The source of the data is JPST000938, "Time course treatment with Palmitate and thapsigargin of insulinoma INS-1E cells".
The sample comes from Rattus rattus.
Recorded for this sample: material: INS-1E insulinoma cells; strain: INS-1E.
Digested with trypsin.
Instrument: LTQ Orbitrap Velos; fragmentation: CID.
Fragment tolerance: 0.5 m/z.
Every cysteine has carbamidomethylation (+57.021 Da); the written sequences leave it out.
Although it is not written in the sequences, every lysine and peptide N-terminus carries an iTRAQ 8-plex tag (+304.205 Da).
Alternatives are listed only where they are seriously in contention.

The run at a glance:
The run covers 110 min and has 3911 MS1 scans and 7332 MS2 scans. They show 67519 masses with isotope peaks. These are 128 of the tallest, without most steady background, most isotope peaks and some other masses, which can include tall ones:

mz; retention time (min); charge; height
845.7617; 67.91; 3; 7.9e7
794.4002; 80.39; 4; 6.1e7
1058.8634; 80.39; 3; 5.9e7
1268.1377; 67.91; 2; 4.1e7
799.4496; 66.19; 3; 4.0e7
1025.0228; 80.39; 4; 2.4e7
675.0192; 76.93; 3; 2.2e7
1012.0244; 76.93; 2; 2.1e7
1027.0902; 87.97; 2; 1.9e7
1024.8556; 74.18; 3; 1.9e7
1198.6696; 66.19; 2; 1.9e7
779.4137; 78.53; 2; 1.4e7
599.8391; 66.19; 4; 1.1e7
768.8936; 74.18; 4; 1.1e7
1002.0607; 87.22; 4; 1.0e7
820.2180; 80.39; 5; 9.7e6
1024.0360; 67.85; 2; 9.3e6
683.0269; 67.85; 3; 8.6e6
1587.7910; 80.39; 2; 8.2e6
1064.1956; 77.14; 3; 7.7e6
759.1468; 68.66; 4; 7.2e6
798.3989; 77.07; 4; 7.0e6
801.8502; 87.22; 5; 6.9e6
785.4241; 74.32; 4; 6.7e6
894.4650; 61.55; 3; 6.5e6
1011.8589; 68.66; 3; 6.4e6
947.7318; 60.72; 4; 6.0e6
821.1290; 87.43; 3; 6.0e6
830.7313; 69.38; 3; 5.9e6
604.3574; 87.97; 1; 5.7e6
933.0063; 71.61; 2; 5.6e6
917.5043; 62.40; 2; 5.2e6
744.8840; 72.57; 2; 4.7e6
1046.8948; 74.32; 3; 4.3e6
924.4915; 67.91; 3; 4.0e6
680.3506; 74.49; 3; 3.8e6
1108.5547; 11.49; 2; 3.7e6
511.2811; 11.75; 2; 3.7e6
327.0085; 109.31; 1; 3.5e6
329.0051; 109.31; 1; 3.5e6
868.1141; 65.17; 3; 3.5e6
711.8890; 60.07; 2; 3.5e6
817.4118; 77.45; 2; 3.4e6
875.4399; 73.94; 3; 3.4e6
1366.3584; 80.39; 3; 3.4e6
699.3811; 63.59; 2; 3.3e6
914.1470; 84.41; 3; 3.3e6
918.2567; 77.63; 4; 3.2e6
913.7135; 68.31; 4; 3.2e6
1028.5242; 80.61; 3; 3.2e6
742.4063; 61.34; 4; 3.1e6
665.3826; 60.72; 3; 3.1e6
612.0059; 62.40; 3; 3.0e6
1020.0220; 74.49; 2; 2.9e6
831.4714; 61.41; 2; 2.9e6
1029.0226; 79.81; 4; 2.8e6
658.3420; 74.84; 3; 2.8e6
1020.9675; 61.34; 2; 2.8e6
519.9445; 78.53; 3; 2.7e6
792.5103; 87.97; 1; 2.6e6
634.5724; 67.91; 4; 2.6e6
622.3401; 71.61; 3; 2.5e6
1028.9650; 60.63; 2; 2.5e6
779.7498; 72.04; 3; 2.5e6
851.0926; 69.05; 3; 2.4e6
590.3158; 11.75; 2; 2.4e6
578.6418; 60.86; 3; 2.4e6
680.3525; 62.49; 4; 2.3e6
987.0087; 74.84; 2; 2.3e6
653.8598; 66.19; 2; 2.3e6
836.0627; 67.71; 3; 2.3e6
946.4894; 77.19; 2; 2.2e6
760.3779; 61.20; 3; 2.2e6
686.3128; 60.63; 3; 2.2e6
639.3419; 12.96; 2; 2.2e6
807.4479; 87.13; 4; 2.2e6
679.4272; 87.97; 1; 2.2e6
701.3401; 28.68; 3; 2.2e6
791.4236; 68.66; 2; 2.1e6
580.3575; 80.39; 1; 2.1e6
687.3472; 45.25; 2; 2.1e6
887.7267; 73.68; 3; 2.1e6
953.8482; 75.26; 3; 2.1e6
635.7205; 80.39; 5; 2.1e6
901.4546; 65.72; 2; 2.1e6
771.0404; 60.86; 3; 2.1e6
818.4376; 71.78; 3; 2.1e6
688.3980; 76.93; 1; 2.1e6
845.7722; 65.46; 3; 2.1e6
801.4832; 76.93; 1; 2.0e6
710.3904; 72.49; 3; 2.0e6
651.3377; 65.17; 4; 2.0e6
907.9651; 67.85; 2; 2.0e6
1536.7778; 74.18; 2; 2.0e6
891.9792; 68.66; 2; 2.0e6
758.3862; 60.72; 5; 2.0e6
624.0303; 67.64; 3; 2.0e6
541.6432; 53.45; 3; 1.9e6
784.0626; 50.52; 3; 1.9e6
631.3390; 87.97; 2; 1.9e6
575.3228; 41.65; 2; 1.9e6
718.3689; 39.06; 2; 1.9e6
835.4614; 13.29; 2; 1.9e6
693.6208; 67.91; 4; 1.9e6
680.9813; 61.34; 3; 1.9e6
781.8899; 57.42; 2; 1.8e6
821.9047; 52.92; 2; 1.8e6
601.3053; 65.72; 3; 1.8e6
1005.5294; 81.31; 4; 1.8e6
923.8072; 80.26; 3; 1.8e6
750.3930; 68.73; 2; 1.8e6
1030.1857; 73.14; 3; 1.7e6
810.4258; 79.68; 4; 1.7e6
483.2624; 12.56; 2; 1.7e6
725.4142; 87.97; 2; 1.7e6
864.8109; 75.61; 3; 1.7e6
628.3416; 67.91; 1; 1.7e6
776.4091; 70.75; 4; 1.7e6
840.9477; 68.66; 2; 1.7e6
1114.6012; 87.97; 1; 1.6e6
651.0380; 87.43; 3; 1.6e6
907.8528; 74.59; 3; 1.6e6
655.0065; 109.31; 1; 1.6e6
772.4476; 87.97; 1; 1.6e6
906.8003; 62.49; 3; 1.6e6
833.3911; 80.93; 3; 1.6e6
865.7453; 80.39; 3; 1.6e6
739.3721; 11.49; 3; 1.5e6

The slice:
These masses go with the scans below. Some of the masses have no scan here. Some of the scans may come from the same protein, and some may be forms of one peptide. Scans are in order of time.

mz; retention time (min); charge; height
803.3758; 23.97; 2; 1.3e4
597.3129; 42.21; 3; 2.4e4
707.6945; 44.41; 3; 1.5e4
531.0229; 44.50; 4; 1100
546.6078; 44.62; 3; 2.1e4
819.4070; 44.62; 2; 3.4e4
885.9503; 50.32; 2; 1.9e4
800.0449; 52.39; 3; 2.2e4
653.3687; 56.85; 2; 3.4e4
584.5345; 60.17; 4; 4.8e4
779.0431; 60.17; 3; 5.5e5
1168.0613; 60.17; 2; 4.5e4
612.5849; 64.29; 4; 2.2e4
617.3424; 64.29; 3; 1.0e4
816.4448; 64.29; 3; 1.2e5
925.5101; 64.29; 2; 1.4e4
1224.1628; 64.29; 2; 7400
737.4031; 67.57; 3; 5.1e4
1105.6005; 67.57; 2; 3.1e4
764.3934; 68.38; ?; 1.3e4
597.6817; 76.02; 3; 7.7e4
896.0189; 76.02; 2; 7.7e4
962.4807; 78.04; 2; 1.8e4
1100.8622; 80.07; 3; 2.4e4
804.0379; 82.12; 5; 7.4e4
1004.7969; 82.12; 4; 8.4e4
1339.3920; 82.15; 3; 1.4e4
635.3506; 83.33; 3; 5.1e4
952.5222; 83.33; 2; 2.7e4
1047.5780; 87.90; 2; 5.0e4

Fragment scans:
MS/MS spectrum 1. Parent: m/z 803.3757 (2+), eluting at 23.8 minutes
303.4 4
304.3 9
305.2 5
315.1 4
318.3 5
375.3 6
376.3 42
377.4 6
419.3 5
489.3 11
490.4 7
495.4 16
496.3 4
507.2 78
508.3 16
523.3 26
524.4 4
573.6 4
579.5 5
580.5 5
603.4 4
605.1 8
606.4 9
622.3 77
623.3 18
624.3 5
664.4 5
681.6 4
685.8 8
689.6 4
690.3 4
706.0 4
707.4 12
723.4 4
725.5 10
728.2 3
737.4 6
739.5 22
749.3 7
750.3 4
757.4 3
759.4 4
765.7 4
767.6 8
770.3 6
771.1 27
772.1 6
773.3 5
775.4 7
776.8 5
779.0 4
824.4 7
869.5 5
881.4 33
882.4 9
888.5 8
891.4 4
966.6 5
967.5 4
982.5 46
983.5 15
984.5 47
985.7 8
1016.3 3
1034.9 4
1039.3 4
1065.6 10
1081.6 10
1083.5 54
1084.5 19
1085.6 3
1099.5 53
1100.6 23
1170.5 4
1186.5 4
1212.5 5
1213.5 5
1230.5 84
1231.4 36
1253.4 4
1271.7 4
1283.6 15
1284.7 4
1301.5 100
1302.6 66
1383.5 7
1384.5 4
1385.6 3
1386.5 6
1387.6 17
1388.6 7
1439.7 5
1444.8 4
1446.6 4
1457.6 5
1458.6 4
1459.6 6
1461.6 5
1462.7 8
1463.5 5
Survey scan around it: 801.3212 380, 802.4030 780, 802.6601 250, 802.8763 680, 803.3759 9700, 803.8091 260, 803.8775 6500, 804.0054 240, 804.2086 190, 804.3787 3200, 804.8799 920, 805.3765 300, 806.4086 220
Likeliest peptide: AFTTGSDDATCR (secure, 99%)
Protein: Guanine nucleotide-binding protein G(I)/G(S)/G(T) subunit beta-2 (Gnb2, P54313, Rattus norvegicus)
Fragment assignments: {"y4": 507.2, "y5 +D": 622.3, "y7 +SD": 824.4, "y8 +G": 881.4, "y9 +T": 982.5, "y10 +T": 1083.5, "y11 +F": 1230.5, "b1 +A": 376.3, "b2 +F": 523.3, "b4 +TT": 725.5, "b6 +GS": 869.5, "b7 +D": 984.5, "b8 +D": 1099.5, "b9 +A": 1170.5, "b10 +T": 1271.7, "y3-NH3": 419.3, "y4-H2O": 489.3, "y11-H2O": 1212.5, "y11-NH3": 1213.5, "b3-H2O": 606.4, "b4-H2O": 707.4, "b8-H2O": 1081.6, "a2": 495.4, "b1 M+1": 377.4, "y4 M+1": 508.3, "b2 M+1": 524.4, "y5 M+1": 623.3, "y8 M+1": 882.4, "y9 M+1": 983.5, "b7 M+1": 985.7, "y10 M+1": 1084.5, "b8 M+1": 1100.6, "y11 M+1": 1231.4}

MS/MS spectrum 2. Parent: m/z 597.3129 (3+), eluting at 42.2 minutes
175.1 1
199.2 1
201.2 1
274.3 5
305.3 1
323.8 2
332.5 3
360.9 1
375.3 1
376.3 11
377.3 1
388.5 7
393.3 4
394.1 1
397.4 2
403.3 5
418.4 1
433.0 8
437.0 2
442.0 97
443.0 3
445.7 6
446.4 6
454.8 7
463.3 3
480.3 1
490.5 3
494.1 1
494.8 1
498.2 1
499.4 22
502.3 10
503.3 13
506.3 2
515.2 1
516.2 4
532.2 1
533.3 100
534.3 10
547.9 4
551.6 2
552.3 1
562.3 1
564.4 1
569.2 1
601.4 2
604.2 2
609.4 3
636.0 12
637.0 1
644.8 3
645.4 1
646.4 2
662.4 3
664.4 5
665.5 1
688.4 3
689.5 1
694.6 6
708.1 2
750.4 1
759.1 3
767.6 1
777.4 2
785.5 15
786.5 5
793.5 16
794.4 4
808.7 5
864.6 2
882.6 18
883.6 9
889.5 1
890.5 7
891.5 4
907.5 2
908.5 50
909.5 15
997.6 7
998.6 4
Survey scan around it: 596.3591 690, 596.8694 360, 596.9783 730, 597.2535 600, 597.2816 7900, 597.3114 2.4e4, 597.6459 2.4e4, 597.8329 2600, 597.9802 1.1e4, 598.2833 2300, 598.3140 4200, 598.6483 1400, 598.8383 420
Likeliest peptide: ASNSEDPPSVVEVR (secure, 99%)
Protein: Dipeptidyl peptidase 2 (Dpp7, Q9EPB1, Rattus norvegicus)
Fragment assignments: {"y2 +VR": 274.3, "y3 +E": 403.3, "y4 +V": 502.3, "y5 +V": 601.4, "y6 +S": 688.4, "y7 +P": 785.5, "y7^2+": 393.3, "y8 +P": 882.6, "y8^2+": 442.0, "y9 +D": 997.6, "y9^2+": 499.4, "y13^2+": 708.1, "b1 +A": 376.3, "b2 +S": 463.3, "b5 +NSE": 793.5, "b6 +D": 908.5, "b7^2+ +P": 503.3, "b11^2+": 694.6, "b12^2+ +E": 759.1, "b13^2+ +V": 808.7, "y8-H2O^2+": 433.0, "b4-H2O": 646.4, "b6-H2O": 890.5, "b10-H2O^2+": 636.0, "b1 M+1": 377.3, "y6 M+1": 689.5, "y7 M+1": 786.5, "b5 M+1": 794.4, "y8 M+1": 883.6, "b6 M+1": 909.5, "y9 M+1": 998.6}

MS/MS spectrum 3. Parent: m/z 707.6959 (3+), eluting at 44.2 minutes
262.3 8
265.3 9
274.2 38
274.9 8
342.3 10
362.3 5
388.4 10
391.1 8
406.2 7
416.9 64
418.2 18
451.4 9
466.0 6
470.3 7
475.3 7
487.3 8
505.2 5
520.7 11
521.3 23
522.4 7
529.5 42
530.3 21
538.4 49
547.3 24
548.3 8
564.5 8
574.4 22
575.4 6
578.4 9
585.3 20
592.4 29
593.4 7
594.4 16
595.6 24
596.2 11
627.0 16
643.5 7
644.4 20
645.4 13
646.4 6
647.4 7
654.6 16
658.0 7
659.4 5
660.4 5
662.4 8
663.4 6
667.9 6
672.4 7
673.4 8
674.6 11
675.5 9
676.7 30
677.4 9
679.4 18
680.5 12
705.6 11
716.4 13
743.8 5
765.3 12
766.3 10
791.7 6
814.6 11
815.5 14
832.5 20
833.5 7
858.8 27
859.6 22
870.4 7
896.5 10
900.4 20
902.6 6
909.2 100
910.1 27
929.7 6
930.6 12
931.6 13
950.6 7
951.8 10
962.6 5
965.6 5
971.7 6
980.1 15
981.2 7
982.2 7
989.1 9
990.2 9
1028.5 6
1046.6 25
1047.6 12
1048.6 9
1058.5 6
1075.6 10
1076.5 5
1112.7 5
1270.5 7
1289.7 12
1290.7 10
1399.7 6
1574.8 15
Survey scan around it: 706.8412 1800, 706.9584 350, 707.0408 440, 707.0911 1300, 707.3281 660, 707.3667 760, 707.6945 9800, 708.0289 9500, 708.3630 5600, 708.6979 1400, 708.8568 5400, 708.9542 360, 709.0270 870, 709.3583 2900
Likeliest peptide: TSVLPEDQDVADERSR (secure, 99%)
Protein: Phospholipid-transporting ATPase ABCA3 (Abca3, A0A0G2K1Q8, Rattus norvegicus)
Fragment assignments: {"y2 +SR": 262.3, "y4 +ER": 547.3, "y4^2+": 274.2, "y5 +D": 662.4, "y7 +VA": 832.5, "y7^2+": 416.9, "y9 +QD": 1075.6, "y9^2+": 538.4, "y10^2+ +D": 596.2, "y11^2+ +E": 660.4, "y13^2+ +LP": 765.3, "y15^2+ +SV": 858.8, "b1 +T": 406.2, "b3 +SV": 592.4, "b4 +L": 705.6, "b6 +PE": 931.6, "b7 +D": 1046.6, "b9 +QD": 1289.7, "b12 +VAD": 1574.8, "b14^2+ +ER": 930.6, "y5-H2O": 644.4, "y6-NH3": 716.4, "y9-NH3": 1058.5, "y9-H2O^2+": 529.5, "y12-NH3": 1399.7, "b2-H2O": 475.3, "b3-H2O": 574.4, "b7-H2O": 1028.5, "a3": 564.5, "y4 M+1": 548.3, "b3-H2O M+1": 575.4, "b3 M+1": 593.4, "y7 M+1": 833.5, "b7 M+1": 1047.6, "y9 M+1": 1076.5, "b9 M+1": 1290.7}

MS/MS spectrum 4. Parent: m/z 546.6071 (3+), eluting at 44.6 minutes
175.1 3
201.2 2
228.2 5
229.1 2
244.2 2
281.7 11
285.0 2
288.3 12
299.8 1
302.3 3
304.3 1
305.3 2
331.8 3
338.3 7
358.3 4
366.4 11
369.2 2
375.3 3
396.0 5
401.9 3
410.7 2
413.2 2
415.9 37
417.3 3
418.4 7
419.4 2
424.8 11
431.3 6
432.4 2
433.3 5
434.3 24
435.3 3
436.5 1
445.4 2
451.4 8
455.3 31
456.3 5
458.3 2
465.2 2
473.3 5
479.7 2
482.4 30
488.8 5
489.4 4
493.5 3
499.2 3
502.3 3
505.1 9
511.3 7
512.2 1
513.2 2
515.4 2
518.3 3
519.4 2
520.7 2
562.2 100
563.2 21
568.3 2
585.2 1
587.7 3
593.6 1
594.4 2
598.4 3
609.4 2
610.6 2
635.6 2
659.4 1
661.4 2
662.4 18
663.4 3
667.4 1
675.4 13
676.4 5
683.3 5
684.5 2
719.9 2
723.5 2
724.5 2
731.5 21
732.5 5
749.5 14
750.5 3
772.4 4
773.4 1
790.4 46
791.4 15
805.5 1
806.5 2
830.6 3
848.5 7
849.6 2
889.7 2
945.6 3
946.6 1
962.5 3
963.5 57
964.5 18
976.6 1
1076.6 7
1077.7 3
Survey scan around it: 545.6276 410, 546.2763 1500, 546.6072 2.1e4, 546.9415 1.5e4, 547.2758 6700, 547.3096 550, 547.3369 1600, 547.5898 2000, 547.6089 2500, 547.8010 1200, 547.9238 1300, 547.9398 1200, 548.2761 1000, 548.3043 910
Likeliest peptide: LRCGGGGNNSADR (probable, 90%)
Protein: Similar to human chromosome 21 open reading frame 91 (C11h21orf91, A0A8I6ARB3, Rattus norvegicus)
Fragment assignments: {"y1 +R": 175.1, "y5": 562.2, "y5^2+": 281.7, "y8 +GGN": 790.4, "b1 +L": 418.4, "b5": 848.5, "b7 +GG": 962.5, "b8 +N": 1076.6, "y4-NH3": 431.3, "y8-H2O": 772.4, "b7-NH3": 945.6, "b1 M+1": 419.4, "y4-NH3 M+1": 432.4, "y5 M+1": 563.2, "b5 M+1": 849.6, "b7-NH3 M+1": 946.6, "b8 M+1": 1077.7}

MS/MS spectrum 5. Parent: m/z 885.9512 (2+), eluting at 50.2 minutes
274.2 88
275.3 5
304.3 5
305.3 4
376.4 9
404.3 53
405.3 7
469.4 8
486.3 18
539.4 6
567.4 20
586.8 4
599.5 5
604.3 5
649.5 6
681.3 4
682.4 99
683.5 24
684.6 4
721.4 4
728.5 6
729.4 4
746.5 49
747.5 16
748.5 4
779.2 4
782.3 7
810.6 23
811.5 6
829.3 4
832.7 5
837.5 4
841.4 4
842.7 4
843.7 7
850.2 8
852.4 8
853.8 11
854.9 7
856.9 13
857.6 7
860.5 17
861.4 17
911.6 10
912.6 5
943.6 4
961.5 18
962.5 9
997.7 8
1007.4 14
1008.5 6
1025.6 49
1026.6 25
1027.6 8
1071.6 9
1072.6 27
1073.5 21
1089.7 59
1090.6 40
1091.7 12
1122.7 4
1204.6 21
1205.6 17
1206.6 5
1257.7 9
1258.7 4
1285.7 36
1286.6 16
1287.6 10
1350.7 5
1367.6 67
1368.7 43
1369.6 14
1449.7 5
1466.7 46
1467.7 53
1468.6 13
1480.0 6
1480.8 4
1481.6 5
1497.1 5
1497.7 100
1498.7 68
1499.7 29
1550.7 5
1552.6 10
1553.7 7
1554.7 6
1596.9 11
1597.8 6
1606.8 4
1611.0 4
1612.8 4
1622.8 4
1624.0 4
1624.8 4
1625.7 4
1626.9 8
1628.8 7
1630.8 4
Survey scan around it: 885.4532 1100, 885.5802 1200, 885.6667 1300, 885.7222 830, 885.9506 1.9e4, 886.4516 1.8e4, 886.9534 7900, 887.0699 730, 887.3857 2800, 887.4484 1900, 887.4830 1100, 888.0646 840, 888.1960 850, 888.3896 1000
Likeliest peptide: VYDQTNPYPDVR (secure, 99%)
Protein: ubiquitinyl hydrolase 1 (Usp24, A0A8I6A2B7, Rattus norvegicus)
Fragment assignments: {"y2 +VR": 274.2, "y4 +PD": 486.3, "y6 +PY": 746.5, "y7 +N": 860.5, "y8 +T": 961.5, "y9 +Q": 1089.7, "y10 +D": 1204.6, "y11 +Y": 1367.6, "b1 +V": 404.3, "b2 +Y": 567.4, "b3 +D": 682.4, "b4 +Q": 810.6, "b5 +T": 911.6, "b6 +N": 1025.6, "b7 +P": 1122.7, "b8 +Y": 1285.7, "b10 +PD": 1497.7, "b11 +V": 1596.9, "y9-H2O": 1071.6, "y9-NH3": 1072.6, "y11-NH3": 1350.7, "a1": 376.4, "a2": 539.4, "a8": 1257.7, "b1 M+1": 405.3, "b3 M+1": 683.5, "y6 M+1": 747.5, "b4 M+1": 811.5, "b5 M+1": 912.6, "y8 M+1": 962.5, "b6 M+1": 1026.6, "y9-NH3 M+1": 1073.5, "y9 M+1": 1090.6, "y10 M+1": 1205.6, "b8 M+1": 1286.6, "y11 M+1": 1368.7, "b10 M+1": 1498.7, "b11 M+1": 1597.8}

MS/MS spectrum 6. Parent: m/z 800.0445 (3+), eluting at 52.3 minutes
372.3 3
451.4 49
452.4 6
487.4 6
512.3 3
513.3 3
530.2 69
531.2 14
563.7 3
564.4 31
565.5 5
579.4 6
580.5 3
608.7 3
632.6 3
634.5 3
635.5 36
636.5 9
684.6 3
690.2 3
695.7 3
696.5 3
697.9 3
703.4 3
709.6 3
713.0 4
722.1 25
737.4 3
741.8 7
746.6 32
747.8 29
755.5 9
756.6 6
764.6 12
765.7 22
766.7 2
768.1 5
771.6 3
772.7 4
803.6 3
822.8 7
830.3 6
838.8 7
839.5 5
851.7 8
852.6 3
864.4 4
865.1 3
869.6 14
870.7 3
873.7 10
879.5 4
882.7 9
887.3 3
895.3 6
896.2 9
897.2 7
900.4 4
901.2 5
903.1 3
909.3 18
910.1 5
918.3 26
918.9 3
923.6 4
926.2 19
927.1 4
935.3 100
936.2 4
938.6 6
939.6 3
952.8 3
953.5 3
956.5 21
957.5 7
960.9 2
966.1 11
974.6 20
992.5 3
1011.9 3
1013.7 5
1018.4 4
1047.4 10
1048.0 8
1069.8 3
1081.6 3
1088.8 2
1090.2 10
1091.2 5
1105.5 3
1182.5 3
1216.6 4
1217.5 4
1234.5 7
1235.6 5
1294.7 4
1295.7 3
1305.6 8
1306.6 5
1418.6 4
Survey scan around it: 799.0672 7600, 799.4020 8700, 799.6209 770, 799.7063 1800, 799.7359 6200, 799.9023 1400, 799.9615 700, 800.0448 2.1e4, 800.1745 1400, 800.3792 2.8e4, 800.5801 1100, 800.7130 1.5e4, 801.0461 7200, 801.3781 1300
Likeliest peptide: unknown

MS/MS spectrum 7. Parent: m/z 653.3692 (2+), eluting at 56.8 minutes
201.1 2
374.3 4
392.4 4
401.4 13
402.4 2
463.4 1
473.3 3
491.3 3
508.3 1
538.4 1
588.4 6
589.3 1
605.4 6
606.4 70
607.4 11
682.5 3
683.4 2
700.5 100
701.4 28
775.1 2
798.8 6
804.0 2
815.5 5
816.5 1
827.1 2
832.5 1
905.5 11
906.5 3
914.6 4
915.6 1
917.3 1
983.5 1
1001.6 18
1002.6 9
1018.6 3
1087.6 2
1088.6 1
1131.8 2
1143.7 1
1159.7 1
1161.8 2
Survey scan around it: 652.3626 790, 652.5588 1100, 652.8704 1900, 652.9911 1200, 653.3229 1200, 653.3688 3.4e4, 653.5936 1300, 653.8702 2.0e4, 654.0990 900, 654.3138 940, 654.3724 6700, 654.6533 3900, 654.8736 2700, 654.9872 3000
Likeliest peptide: SVDPSDLIR (secure, 99%)
Protein: ALMS1, centrosome and basal body associated protein (Alms1, A0A8I6G4M9, Rattus norvegicus)
Fragment assignments: {"y3 +LIR": 401.4, "y6 +PSD": 700.5, "y7 +D": 815.5, "y8 +V": 914.6, "b1 +S": 392.4, "b2 +V": 491.3, "b3 +D": 606.4, "b6 +PSD": 905.5, "b7 +L": 1018.6, "y6-H2O": 682.5, "b2-H2O": 473.3, "b3-H2O": 588.4, "b7-NH3": 1001.6, "a2": 463.4, "y3 M+1": 402.4, "b3-H2O M+1": 589.3, "b3 M+1": 607.4, "y6 M+1": 701.4, "y7 M+1": 816.5, "b6 M+1": 906.5, "y8 M+1": 915.6, "b7-NH3 M+1": 1002.6}

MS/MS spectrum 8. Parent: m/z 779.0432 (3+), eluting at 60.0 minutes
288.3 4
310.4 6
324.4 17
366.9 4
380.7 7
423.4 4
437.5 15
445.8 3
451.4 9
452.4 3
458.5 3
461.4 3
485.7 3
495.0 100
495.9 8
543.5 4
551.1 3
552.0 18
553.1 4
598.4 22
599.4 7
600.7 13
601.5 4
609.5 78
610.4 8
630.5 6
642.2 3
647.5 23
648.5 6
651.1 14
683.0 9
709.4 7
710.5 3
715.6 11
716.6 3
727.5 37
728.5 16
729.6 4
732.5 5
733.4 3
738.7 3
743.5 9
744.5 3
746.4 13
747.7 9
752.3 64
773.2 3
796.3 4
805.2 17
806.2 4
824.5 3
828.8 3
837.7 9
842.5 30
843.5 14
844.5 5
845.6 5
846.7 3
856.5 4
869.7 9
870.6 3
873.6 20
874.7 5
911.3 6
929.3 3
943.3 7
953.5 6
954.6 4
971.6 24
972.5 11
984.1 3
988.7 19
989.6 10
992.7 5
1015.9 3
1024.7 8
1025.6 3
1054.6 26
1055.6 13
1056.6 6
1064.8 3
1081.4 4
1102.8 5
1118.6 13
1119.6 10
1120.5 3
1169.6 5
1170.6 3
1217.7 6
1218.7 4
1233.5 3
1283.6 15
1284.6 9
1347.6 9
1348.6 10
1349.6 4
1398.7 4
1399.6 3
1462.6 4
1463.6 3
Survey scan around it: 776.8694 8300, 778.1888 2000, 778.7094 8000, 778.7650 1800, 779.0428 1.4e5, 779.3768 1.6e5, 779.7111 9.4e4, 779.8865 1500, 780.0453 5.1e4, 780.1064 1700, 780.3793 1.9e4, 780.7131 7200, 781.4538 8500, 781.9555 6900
Likeliest peptide: RGEIIDNDM(+15.99)EDEFYLR (secure, 99%)
Protein: Beta-catenin-like protein 1 (Ctnnbl1, Q4V8K2, Rattus norvegicus)
Fragment assignments: {"y2 +LR": 288.3, "y3 +Y": 451.4, "y4 +F": 598.4, "y5 +E": 727.5, "y6 +D": 842.5, "y7 +E": 971.6, "y8 +M(+15.99)": 1118.6, "y9 +D": 1233.5, "y10 +N": 1347.6, "y11 +D": 1462.6, "b1 +R": 461.4, "b3 +GE": 647.5, "b3^2+": 324.4, "b5 +II": 873.6, "b5^2+": 437.5, "b6 +D": 988.7, "b6^2+": 495.0, "b7 +N": 1102.8, "b7^2+": 552.0, "b8 +D": 1217.7, "b8^2+": 609.5, "b9^2+ +M(+15.99)": 683.0, "b10^2+ +E": 747.7, "b11^2+ +D": 805.2, "b12^2+ +E": 869.7, "b14^2+ +FY": 1024.7, "y5-H2O": 709.4, "y6-H2O": 824.5, "y7-H2O": 953.5, "b4-NH3": 743.5, "y3 M+1": 452.4, "y4 M+1": 599.4, "b3 M+1": 648.5, "y5 M+1": 728.5, "b4-NH3 M+1": 744.5, "y6 M+1": 843.5, "b5 M+1": 874.7, "y7-H2O M+1": 954.6, "y7 M+1": 972.5, "b6 M+1": 989.6, "y8 M+1": 1119.6, "b8 M+1": 1218.7, "y11 M+1": 1463.6}

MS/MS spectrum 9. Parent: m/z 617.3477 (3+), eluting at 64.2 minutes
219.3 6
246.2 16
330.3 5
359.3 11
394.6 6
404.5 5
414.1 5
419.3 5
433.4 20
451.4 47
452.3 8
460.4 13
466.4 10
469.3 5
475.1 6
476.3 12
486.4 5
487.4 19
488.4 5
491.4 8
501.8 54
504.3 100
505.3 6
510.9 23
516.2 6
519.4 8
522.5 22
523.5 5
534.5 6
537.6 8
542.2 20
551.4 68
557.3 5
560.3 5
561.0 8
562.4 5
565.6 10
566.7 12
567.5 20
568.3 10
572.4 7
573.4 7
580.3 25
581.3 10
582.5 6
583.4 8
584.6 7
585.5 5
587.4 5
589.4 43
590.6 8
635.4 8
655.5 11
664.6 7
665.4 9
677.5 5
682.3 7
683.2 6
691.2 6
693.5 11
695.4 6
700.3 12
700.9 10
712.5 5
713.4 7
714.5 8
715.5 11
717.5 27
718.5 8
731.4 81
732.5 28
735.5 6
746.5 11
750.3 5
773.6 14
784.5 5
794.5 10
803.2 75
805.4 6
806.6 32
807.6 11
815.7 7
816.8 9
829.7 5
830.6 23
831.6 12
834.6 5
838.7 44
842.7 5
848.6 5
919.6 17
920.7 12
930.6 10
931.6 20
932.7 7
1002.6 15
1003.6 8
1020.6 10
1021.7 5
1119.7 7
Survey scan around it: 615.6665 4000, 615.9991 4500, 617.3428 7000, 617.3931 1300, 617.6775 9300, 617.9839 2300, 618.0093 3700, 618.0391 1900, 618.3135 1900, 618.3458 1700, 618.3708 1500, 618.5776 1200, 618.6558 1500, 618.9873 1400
Likeliest peptide: TLGTEITVEDQLAR (probable, 90%)
Protein: Non-selective voltage-gated ion channel VDAC1 (Vdac1, Q9Z2L0, Rattus norvegicus)
Fragment assignments: {"y2 +AR": 246.2, "y3 +L": 359.3, "y4 +Q": 487.4, "y6 +ED": 731.4, "y7 +V": 830.6, "y8 +T": 931.6, "y8^2+": 466.4, "y10^2+ +EI": 587.4, "b2 +TL": 519.4, "b4 +GT": 677.5, "b5 +E": 806.6, "b6 +I": 919.6, "b7 +T": 1020.6, "b7^2+": 510.9, "b8 +V": 1119.7, "b11^2+ +EDQ": 746.5, "b12^2+ +L": 803.2, "b13^2+ +A": 838.7, "y6-H2O": 713.4, "b7-H2O": 1002.6, "b7-H2O^2+": 501.8, "b8-H2O^2+": 551.4, "a2": 491.4, "y4 M+1": 488.4, "y6 M+1": 732.5, "b5 M+1": 807.6, "y7 M+1": 831.6, "b6 M+1": 920.7, "y8 M+1": 932.7, "b7-H2O M+1": 1003.6, "b7 M+1": 1021.7}

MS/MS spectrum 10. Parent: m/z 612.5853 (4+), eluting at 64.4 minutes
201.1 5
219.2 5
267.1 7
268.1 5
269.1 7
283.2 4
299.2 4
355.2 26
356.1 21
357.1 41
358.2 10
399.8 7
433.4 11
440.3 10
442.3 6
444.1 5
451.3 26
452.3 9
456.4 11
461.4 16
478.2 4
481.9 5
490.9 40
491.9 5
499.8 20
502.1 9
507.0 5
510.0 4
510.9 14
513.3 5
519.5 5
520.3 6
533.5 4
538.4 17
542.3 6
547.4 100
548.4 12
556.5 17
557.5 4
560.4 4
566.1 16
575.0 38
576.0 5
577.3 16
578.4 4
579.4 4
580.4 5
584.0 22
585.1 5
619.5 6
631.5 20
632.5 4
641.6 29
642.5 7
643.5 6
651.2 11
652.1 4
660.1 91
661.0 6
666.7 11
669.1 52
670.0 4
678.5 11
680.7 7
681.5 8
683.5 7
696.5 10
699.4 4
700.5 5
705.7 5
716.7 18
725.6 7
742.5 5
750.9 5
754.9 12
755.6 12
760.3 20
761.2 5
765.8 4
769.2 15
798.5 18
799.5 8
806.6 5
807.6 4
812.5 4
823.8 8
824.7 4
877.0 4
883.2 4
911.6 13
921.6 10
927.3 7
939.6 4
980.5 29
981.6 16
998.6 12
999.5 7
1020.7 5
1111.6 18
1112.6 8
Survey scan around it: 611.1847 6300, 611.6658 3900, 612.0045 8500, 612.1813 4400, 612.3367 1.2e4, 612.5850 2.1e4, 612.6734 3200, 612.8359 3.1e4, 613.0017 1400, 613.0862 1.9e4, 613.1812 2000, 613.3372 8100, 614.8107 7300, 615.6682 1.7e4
Likeliest peptide: QSYDISIVAQVDQTGSK (secure, 99%)
Protein: Histone-arginine methyltransferase CARM1 (Carm1, Q4AE70, Rattus norvegicus)
Fragment assignments: {"y1 +K": 451.3, "y2 +S": 538.4, "y4 +TG": 696.5, "y6 +DQ": 939.6, "y8^2+ +QV": 584.0, "y9^2+ +A": 619.5, "y10^2+ +V": 669.1, "y11^2+ +I": 725.6, "y12^2+ +S": 769.2, "b3 +QSY": 683.5, "b4 +D": 798.5, "b5 +I": 911.6, "b6 +S": 998.6, "b7 +I": 1111.6, "b9^2+ +VA": 641.6, "b11^2+ +QV": 754.9, "y3-H2O": 577.3, "y4-H2O": 678.5, "y6-H2O": 921.6, "y8-H2O^2+": 575.0, "y10-H2O^2+": 660.1, "b6-H2O": 980.5, "b1 or y1-H2O": 433.4, "y1 M+1": 452.3, "b4 M+1": 799.5, "b6-H2O M+1": 981.6, "b6 M+1": 999.5, "b7 M+1": 1112.6}

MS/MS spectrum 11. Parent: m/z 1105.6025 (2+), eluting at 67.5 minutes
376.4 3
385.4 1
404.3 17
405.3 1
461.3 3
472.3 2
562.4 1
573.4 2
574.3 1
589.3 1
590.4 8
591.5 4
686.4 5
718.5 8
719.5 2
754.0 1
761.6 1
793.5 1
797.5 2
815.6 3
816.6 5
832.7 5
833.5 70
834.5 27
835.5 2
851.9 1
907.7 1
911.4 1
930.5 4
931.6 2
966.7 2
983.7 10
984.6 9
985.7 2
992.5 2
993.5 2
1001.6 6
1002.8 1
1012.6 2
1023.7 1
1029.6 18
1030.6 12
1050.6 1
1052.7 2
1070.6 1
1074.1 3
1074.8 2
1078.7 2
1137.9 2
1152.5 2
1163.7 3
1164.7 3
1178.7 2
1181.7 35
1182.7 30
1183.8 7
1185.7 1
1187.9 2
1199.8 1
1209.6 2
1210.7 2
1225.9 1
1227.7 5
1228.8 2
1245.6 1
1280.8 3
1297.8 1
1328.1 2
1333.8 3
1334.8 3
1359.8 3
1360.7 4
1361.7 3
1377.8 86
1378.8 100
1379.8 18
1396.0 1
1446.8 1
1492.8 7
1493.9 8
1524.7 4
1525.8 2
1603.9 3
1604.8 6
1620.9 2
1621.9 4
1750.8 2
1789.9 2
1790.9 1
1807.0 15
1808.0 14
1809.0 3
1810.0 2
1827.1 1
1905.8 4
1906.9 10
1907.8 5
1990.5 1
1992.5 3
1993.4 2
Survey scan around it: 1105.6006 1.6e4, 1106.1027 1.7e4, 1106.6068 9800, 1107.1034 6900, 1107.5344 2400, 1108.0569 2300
Likeliest peptide: VGEQDPVPTPAELTSPIR (secure, 99%)
Protein: RCG57450 (rCG_57450, A6JH59, Rattus norvegicus)
Fragment assignments: {"y6": 686.4, "y9 +PAE": 983.7, "y11 +PT": 1181.7, "y12 +V": 1280.8, "y13 +P": 1377.8, "y14 +D": 1492.8, "y17 +GEQ": 1807.0, "b1 +V": 404.3, "b2 +G": 461.3, "b3 +E": 590.4, "b4 +Q": 718.5, "b5 +D": 833.5, "b6 +P": 930.5, "b7 +V": 1029.6, "b9 +PT": 1227.7, "b12 +PAE": 1524.7, "y7-H2O": 797.5, "y11-H2O": 1163.7, "y11-NH3": 1164.7, "y13-H2O": 1359.8, "y15-NH3": 1603.9, "b5-NH3": 816.6, "b11-NH3": 1378.8, "a1": 376.4, "a7": 1001.6, "b1 M+1": 405.3, "b4 M+1": 719.5, "b5 M+1": 834.5, "b6 M+1": 931.6, "b7 M+1": 1030.6, "y11 M+1": 1182.7, "b9 M+1": 1228.8, "b11-NH3 M+1": 1379.8, "y14 M+1": 1493.9, "b12 M+1": 1525.8}

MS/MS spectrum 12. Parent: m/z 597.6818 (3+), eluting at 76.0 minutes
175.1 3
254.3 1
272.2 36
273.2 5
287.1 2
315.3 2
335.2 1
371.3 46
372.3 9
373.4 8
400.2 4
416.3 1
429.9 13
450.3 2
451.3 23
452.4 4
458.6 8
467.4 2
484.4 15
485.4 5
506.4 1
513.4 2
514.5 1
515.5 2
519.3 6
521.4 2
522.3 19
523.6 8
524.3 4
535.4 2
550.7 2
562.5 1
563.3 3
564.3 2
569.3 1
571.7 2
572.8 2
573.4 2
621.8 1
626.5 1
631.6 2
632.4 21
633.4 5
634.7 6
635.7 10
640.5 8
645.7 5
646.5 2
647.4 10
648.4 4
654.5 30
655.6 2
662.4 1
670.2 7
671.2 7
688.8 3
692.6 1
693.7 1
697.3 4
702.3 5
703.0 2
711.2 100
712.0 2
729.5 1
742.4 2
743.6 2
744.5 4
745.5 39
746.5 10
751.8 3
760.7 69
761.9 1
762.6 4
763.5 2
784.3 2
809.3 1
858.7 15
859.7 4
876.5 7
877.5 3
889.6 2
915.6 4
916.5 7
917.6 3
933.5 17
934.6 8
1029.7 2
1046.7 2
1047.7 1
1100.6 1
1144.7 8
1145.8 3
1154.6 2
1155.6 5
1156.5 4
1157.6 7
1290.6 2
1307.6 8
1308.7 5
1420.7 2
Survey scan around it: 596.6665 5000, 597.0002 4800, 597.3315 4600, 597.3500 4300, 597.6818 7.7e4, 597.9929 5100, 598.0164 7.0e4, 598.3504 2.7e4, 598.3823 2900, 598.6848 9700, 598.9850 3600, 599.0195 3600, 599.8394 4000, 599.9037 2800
Likeliest peptide: DVLLLGNDYIVPR (secure, 99%)
Protein: Hepatocyte nuclear factor 4-alpha (Hnf4a, P22449, Rattus norvegicus)
Fragment assignments: {"y1 +R": 175.1, "y2 +P": 272.2, "y3 +V": 371.3, "y4 +I": 484.4, "y5 +Y": 647.4, "y6 +D": 762.6, "y7 +N": 876.5, "y8 +G": 933.5, "b2 +DV": 519.3, "b3 +L": 632.4, "b4 +L": 745.5, "b5 +L": 858.7, "b6 +G": 915.6, "b8 +ND": 1144.7, "b9 +Y": 1307.6, "b9^2+": 654.5, "b10^2+ +I": 711.2, "b11^2+ +V": 760.7, "y8-NH3": 916.5, "y7-H2O^2+ or b5^2+": 429.9, "y3 M+1": 372.3, "y4 M+1": 485.4, "b3 M+1": 633.4, "y5 M+1": 648.4, "b4 M+1": 746.5, "y6 M+1": 763.5, "b5 M+1": 859.7, "y7 M+1": 877.5, "y8-NH3 M+1": 917.6, "y8 M+1": 934.6, "b8 M+1": 1145.8, "b9 M+1": 1308.7}

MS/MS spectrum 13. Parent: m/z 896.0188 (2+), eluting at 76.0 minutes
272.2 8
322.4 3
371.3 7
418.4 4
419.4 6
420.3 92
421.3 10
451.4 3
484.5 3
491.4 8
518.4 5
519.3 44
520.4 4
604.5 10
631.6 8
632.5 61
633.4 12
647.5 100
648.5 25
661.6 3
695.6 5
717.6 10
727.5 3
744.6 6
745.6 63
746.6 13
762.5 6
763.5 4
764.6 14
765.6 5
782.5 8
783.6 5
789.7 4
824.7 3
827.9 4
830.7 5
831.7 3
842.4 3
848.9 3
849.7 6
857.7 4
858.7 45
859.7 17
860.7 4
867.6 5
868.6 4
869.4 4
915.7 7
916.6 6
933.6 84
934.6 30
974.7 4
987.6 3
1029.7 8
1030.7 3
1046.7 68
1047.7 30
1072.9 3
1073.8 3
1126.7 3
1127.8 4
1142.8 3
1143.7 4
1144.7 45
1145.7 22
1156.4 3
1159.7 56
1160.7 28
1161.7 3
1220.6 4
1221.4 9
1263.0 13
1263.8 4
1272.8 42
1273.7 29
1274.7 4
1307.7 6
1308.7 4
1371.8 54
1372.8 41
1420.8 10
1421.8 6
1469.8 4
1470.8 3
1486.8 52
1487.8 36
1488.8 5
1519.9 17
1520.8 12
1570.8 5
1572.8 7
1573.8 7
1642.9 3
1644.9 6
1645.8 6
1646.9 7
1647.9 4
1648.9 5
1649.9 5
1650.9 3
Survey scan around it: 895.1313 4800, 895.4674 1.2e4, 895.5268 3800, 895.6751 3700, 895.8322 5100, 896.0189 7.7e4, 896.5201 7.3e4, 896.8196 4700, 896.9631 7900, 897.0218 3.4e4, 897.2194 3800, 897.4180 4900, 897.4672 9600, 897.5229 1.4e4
Same neutral mass as scan 12, at another charge and at about the same time. The peaks in common include scan 12's b8, b9, y2, y3, y4, y5, y6 and y8.
Likeliest peptide: DVLLLGNDYIVPR (secure, 99%)
Protein: Hepatocyte nuclear factor 4-alpha (Hnf4a, P22449, Rattus norvegicus)
Fragment assignments: {"y2 +PR": 272.2, "y3 +V": 371.3, "y4 +I": 484.5, "y5 +Y": 647.5, "y6 +D": 762.5, "y8 +GN": 933.6, "y9 +L": 1046.7, "y10 +L": 1159.7, "y11 +L": 1272.8, "y12 +V": 1371.8, "b1 +D": 420.3, "b2 +V": 519.3, "b3 +L": 632.5, "b4 +L": 745.6, "b5 +L": 858.7, "b6 +G": 915.7, "b7 +N": 1029.7, "b8 +D": 1144.7, "b9 +Y": 1307.7, "b10 +I": 1420.8, "b11 +V": 1519.9, "b4-H2O": 727.5, "b8-H2O": 1126.7, "a2": 491.4, "a3": 604.5, "a4": 717.6, "a5": 830.7, "b1 M+1": 421.3, "b2 M+1": 520.4, "b3 M+1": 633.4, "y5 M+1": 648.5, "b4 M+1": 746.6, "b5 M+1": 859.7, "y8 M+1": 934.6, "b7 M+1": 1030.7, "y9 M+1": 1047.7, "b8 M+1": 1145.7, "y10 M+1": 1160.7, "y11 M+1": 1273.7, "b9 M+1": 1308.7, "y12 M+1": 1372.8, "b10 M+1": 1421.8, "b11 M+1": 1520.8}

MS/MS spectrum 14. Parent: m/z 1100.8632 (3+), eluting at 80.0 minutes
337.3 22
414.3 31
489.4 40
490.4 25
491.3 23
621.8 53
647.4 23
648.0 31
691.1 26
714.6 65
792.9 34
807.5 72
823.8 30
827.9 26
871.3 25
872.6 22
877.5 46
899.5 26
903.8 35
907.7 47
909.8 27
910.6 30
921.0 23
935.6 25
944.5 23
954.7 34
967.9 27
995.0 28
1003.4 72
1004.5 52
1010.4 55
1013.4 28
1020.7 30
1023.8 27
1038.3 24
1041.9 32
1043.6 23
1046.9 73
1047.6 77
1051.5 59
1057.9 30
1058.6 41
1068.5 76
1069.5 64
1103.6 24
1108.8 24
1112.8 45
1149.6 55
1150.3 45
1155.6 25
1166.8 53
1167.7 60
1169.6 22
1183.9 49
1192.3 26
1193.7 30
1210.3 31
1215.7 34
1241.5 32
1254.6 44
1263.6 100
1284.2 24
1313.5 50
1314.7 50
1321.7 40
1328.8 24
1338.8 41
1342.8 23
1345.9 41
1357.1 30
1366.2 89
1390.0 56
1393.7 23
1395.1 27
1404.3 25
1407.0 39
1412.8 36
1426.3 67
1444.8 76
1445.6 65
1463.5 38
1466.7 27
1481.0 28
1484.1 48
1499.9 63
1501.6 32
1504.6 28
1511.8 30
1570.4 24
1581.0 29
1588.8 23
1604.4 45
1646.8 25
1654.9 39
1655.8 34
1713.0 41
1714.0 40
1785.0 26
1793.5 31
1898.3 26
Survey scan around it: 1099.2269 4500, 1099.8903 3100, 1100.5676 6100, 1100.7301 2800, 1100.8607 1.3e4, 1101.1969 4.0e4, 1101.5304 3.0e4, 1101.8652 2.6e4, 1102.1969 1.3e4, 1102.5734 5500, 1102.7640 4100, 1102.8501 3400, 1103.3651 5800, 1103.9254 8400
Likeliest peptide: TEAEAASMVSM(+31.99)PLYAVM(+15.99)YPVFNELER (outside chance, 30%) / TEAEAASM(+31.99)VSMPLYAVM(+15.99)YPVFNELER (outside chance, 10%)
The fragments leave the site open.
Protein: Programmed cell death protein 10 (Pdcd10, Q6NX65, Rattus norvegicus), if the peptide is right
Fragment assignments for the leading candidate: {"y6": 807.5, "y9 +YPV": 1166.8, "y10 +M(+15.99)": 1313.5, "y11 +V": 1412.8, "y13 +YA": 1646.8, "y16^2+ +M(+31.99)PL": 1010.4, "y18^2+ +VS": 1103.6, "b6": 877.5, "b11": 1444.8, "b13 +PL": 1654.9, "b13^2+": 827.9, "b14^2+ +Y": 909.8, "b18^2+": 1149.6, "y12-NH3": 1466.7, "y10 M+1": 1314.7, "b11 M+1": 1445.6, "b13 M+1": 1655.8}

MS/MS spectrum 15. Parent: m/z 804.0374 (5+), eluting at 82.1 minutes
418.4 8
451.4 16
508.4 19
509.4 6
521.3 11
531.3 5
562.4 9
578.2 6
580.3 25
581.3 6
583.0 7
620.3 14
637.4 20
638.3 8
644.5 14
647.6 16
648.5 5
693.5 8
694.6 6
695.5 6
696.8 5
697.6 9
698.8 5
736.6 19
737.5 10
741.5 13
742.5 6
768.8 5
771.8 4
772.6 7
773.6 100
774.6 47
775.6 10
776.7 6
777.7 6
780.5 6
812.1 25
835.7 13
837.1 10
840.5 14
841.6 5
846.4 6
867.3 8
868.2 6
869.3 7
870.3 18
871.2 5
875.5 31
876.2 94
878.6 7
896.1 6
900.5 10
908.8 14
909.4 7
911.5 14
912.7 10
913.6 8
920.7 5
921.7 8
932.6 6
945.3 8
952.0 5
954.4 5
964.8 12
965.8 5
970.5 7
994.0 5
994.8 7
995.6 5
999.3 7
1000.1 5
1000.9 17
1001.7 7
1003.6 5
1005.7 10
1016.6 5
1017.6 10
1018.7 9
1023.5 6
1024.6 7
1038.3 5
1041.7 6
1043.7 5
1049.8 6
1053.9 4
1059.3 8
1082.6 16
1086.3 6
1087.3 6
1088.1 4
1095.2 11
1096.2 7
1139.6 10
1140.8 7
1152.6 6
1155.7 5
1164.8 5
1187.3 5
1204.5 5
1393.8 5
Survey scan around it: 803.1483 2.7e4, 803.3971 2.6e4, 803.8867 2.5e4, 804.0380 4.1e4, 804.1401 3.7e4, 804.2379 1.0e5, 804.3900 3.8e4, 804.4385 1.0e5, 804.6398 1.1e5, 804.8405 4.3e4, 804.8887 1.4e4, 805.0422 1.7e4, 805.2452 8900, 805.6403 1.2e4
Likeliest peptide: LLLEPM(+15.99)FEVPNSDIVCVEVDKEVVEGK (secure, 99%)
Protein: ATP-dependent clpX-like chaperone, mitochondrial (Clpx, Q5U2U0, Rattus norvegicus)
Fragment assignments: {"y1 +K": 451.4, "y2 +G": 508.4, "y3 +E": 637.4, "y4 +V": 736.6, "y5 +V": 835.7, "y6 +E": 964.8, "y18^3+": 875.5, "y19^3+ +V": 908.8, "b1 +L": 418.4, "b2 +L": 531.3, "b3 +L": 644.5, "b4 +E": 773.6, "b6 +PM(+15.99)": 1017.6, "b7 +F": 1164.8, "b8^2+ +E": 647.6, "y21^3+ or b15-H2O^2+": 1000.9, "y2 M+1": 509.4, "y3 M+1": 638.3, "y4 M+1": 737.5, "b4 M+1": 774.6, "y6 M+1": 965.8}

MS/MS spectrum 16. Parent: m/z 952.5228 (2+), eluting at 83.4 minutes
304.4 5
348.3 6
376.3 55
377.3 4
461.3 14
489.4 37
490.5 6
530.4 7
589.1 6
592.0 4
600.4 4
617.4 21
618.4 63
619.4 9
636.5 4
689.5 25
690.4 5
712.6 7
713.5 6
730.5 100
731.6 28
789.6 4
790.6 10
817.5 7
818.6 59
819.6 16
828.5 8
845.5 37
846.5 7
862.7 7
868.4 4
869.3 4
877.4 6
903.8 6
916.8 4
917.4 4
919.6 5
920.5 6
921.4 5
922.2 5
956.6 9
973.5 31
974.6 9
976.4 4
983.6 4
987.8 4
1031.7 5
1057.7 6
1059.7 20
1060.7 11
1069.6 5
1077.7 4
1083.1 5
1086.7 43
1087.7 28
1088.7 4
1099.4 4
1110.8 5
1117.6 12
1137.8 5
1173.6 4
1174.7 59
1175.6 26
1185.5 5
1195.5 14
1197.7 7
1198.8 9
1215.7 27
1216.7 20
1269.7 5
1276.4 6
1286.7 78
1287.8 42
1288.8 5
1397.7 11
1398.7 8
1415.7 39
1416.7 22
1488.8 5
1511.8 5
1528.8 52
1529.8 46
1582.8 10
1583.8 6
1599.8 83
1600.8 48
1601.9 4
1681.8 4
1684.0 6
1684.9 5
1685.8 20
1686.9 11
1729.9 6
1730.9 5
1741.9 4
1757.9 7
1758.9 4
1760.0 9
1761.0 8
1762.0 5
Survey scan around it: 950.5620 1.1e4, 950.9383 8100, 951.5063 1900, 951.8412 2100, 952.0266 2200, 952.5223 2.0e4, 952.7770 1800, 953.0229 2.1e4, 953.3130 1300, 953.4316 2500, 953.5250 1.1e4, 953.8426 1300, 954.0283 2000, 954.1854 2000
Likeliest peptide: ALEAELQDLSNQLR (secure, 99%)
Protein: Tetratricopeptide repeat protein 27 (Ttc27, D3ZTG2, Rattus norvegicus)
Fragment assignments: {"y4": 530.4, "y5 +S": 617.4, "y6 +L": 730.5, "y7 +D": 845.5, "y8 +Q": 973.5, "y9 +L": 1086.7, "y10 +E": 1215.7, "y11 +A": 1286.7, "y12 +E": 1415.7, "y13 +L": 1528.8, "b1 +A": 376.3, "b2 +L": 489.4, "b3 +E": 618.4, "b4 +A": 689.5, "b5 +E": 818.6, "b7 +LQ": 1059.7, "b8 +D": 1174.7, "b11 +LSN": 1488.8, "b13 +QL": 1729.9, "y7-NH3": 828.5, "y9-NH3": 1069.6, "y10-H2O": 1197.7, "y12-H2O": 1397.7, "y13-NH3": 1511.8, "a1": 348.3, "a2": 461.3, "a5": 790.6, "a7": 1031.7, "b1 M+1": 377.3, "b2 M+1": 490.5, "b3 M+1": 619.4, "b4 M+1": 690.4, "y6 M+1": 731.6, "b5 M+1": 819.6, "y7 M+1": 846.5, "y8 M+1": 974.6, "b7 M+1": 1060.7, "y9 M+1": 1087.7, "b8 M+1": 1175.6, "y10 M+1": 1216.7, "y12 M+1": 1416.7, "y13 M+1": 1529.8, "b13 M+1": 1730.9}

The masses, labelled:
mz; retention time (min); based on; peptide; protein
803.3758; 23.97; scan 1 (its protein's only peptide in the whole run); AFTTGSDDATCR; Gnb2 (rests on one peptide)
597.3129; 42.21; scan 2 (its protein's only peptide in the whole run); ASNSEDPPSVVEVR; Dpp7 (rests on one peptide)
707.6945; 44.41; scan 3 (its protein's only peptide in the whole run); TSVLPEDQDVADERSR; Abca3 (rests on one peptide)
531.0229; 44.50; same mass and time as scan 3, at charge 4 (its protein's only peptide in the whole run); TSVLPEDQDVADERSR; Abca3 (rests on one peptide)
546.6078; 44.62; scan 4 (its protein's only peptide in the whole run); LRCGGGGNNSADR; C11h21orf91 (rests on one peptide)
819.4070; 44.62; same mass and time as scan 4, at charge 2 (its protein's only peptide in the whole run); LRCGGGGNNSADR; C11h21orf91 (rests on one peptide)
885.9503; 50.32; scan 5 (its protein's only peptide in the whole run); VYDQTNPYPDVR; Usp24 (rests on one peptide)
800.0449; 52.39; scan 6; no label; -
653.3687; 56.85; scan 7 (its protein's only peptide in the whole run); SVDPSDLIR; Alms1 (rests on one peptide)
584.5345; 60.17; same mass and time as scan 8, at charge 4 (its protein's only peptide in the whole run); RGEIIDNDM(+15.99)EDEFYLR; Ctnnbl1 (rests on one peptide)
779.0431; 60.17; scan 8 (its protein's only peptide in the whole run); RGEIIDNDM(+15.99)EDEFYLR; Ctnnbl1 (rests on one peptide)
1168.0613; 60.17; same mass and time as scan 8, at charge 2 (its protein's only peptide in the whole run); RGEIIDNDM(+15.99)EDEFYLR; Ctnnbl1 (rests on one peptide)
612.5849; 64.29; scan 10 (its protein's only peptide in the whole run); QSYDISIVAQVDQTGSK; Carm1 (rests on one peptide)
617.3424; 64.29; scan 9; TLGTEITVEDQLAR; Vdac1
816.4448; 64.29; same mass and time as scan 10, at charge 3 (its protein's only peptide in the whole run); QSYDISIVAQVDQTGSK; Carm1 (rests on one peptide)
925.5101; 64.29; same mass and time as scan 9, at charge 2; TLGTEITVEDQLAR; Vdac1
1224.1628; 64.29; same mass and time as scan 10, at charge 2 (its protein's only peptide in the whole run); QSYDISIVAQVDQTGSK; Carm1 (rests on one peptide)
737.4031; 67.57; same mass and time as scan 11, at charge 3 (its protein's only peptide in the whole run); VGEQDPVPTPAELTSPIR; RCG57450 (A6JH59) (rests on one peptide)
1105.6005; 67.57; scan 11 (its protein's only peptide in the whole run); VGEQDPVPTPAELTSPIR; RCG57450 (A6JH59) (rests on one peptide)
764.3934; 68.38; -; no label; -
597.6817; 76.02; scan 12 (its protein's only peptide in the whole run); DVLLLGNDYIVPR; Hnf4a (rests on one peptide)
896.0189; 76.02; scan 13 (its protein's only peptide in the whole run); DVLLLGNDYIVPR; Hnf4a (rests on one peptide)
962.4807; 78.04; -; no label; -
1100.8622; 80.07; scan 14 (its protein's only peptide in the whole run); TEAEAASMVSM(+31.99)PLYAVM(+15.99)YPVFNELER (only a guess); Pdcd10, if the peptide is right (rests on one peptide)
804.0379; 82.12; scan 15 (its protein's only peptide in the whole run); LLLEPM(+15.99)FEVPNSDIVCVEVDKEVVEGK; Clpx (rests on one peptide)
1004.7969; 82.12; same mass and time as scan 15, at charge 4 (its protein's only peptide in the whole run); LLLEPM(+15.99)FEVPNSDIVCVEVDKEVVEGK; Clpx (rests on one peptide)
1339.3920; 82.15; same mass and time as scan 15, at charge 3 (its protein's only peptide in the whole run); LLLEPM(+15.99)FEVPNSDIVCVEVDKEVVEGK; Clpx (rests on one peptide)
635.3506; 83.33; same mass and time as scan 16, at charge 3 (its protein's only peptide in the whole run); ALEAELQDLSNQLR; Ttc27 (rests on one peptide)
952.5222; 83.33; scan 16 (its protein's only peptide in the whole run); ALEAELQDLSNQLR; Ttc27 (rests on one peptide)
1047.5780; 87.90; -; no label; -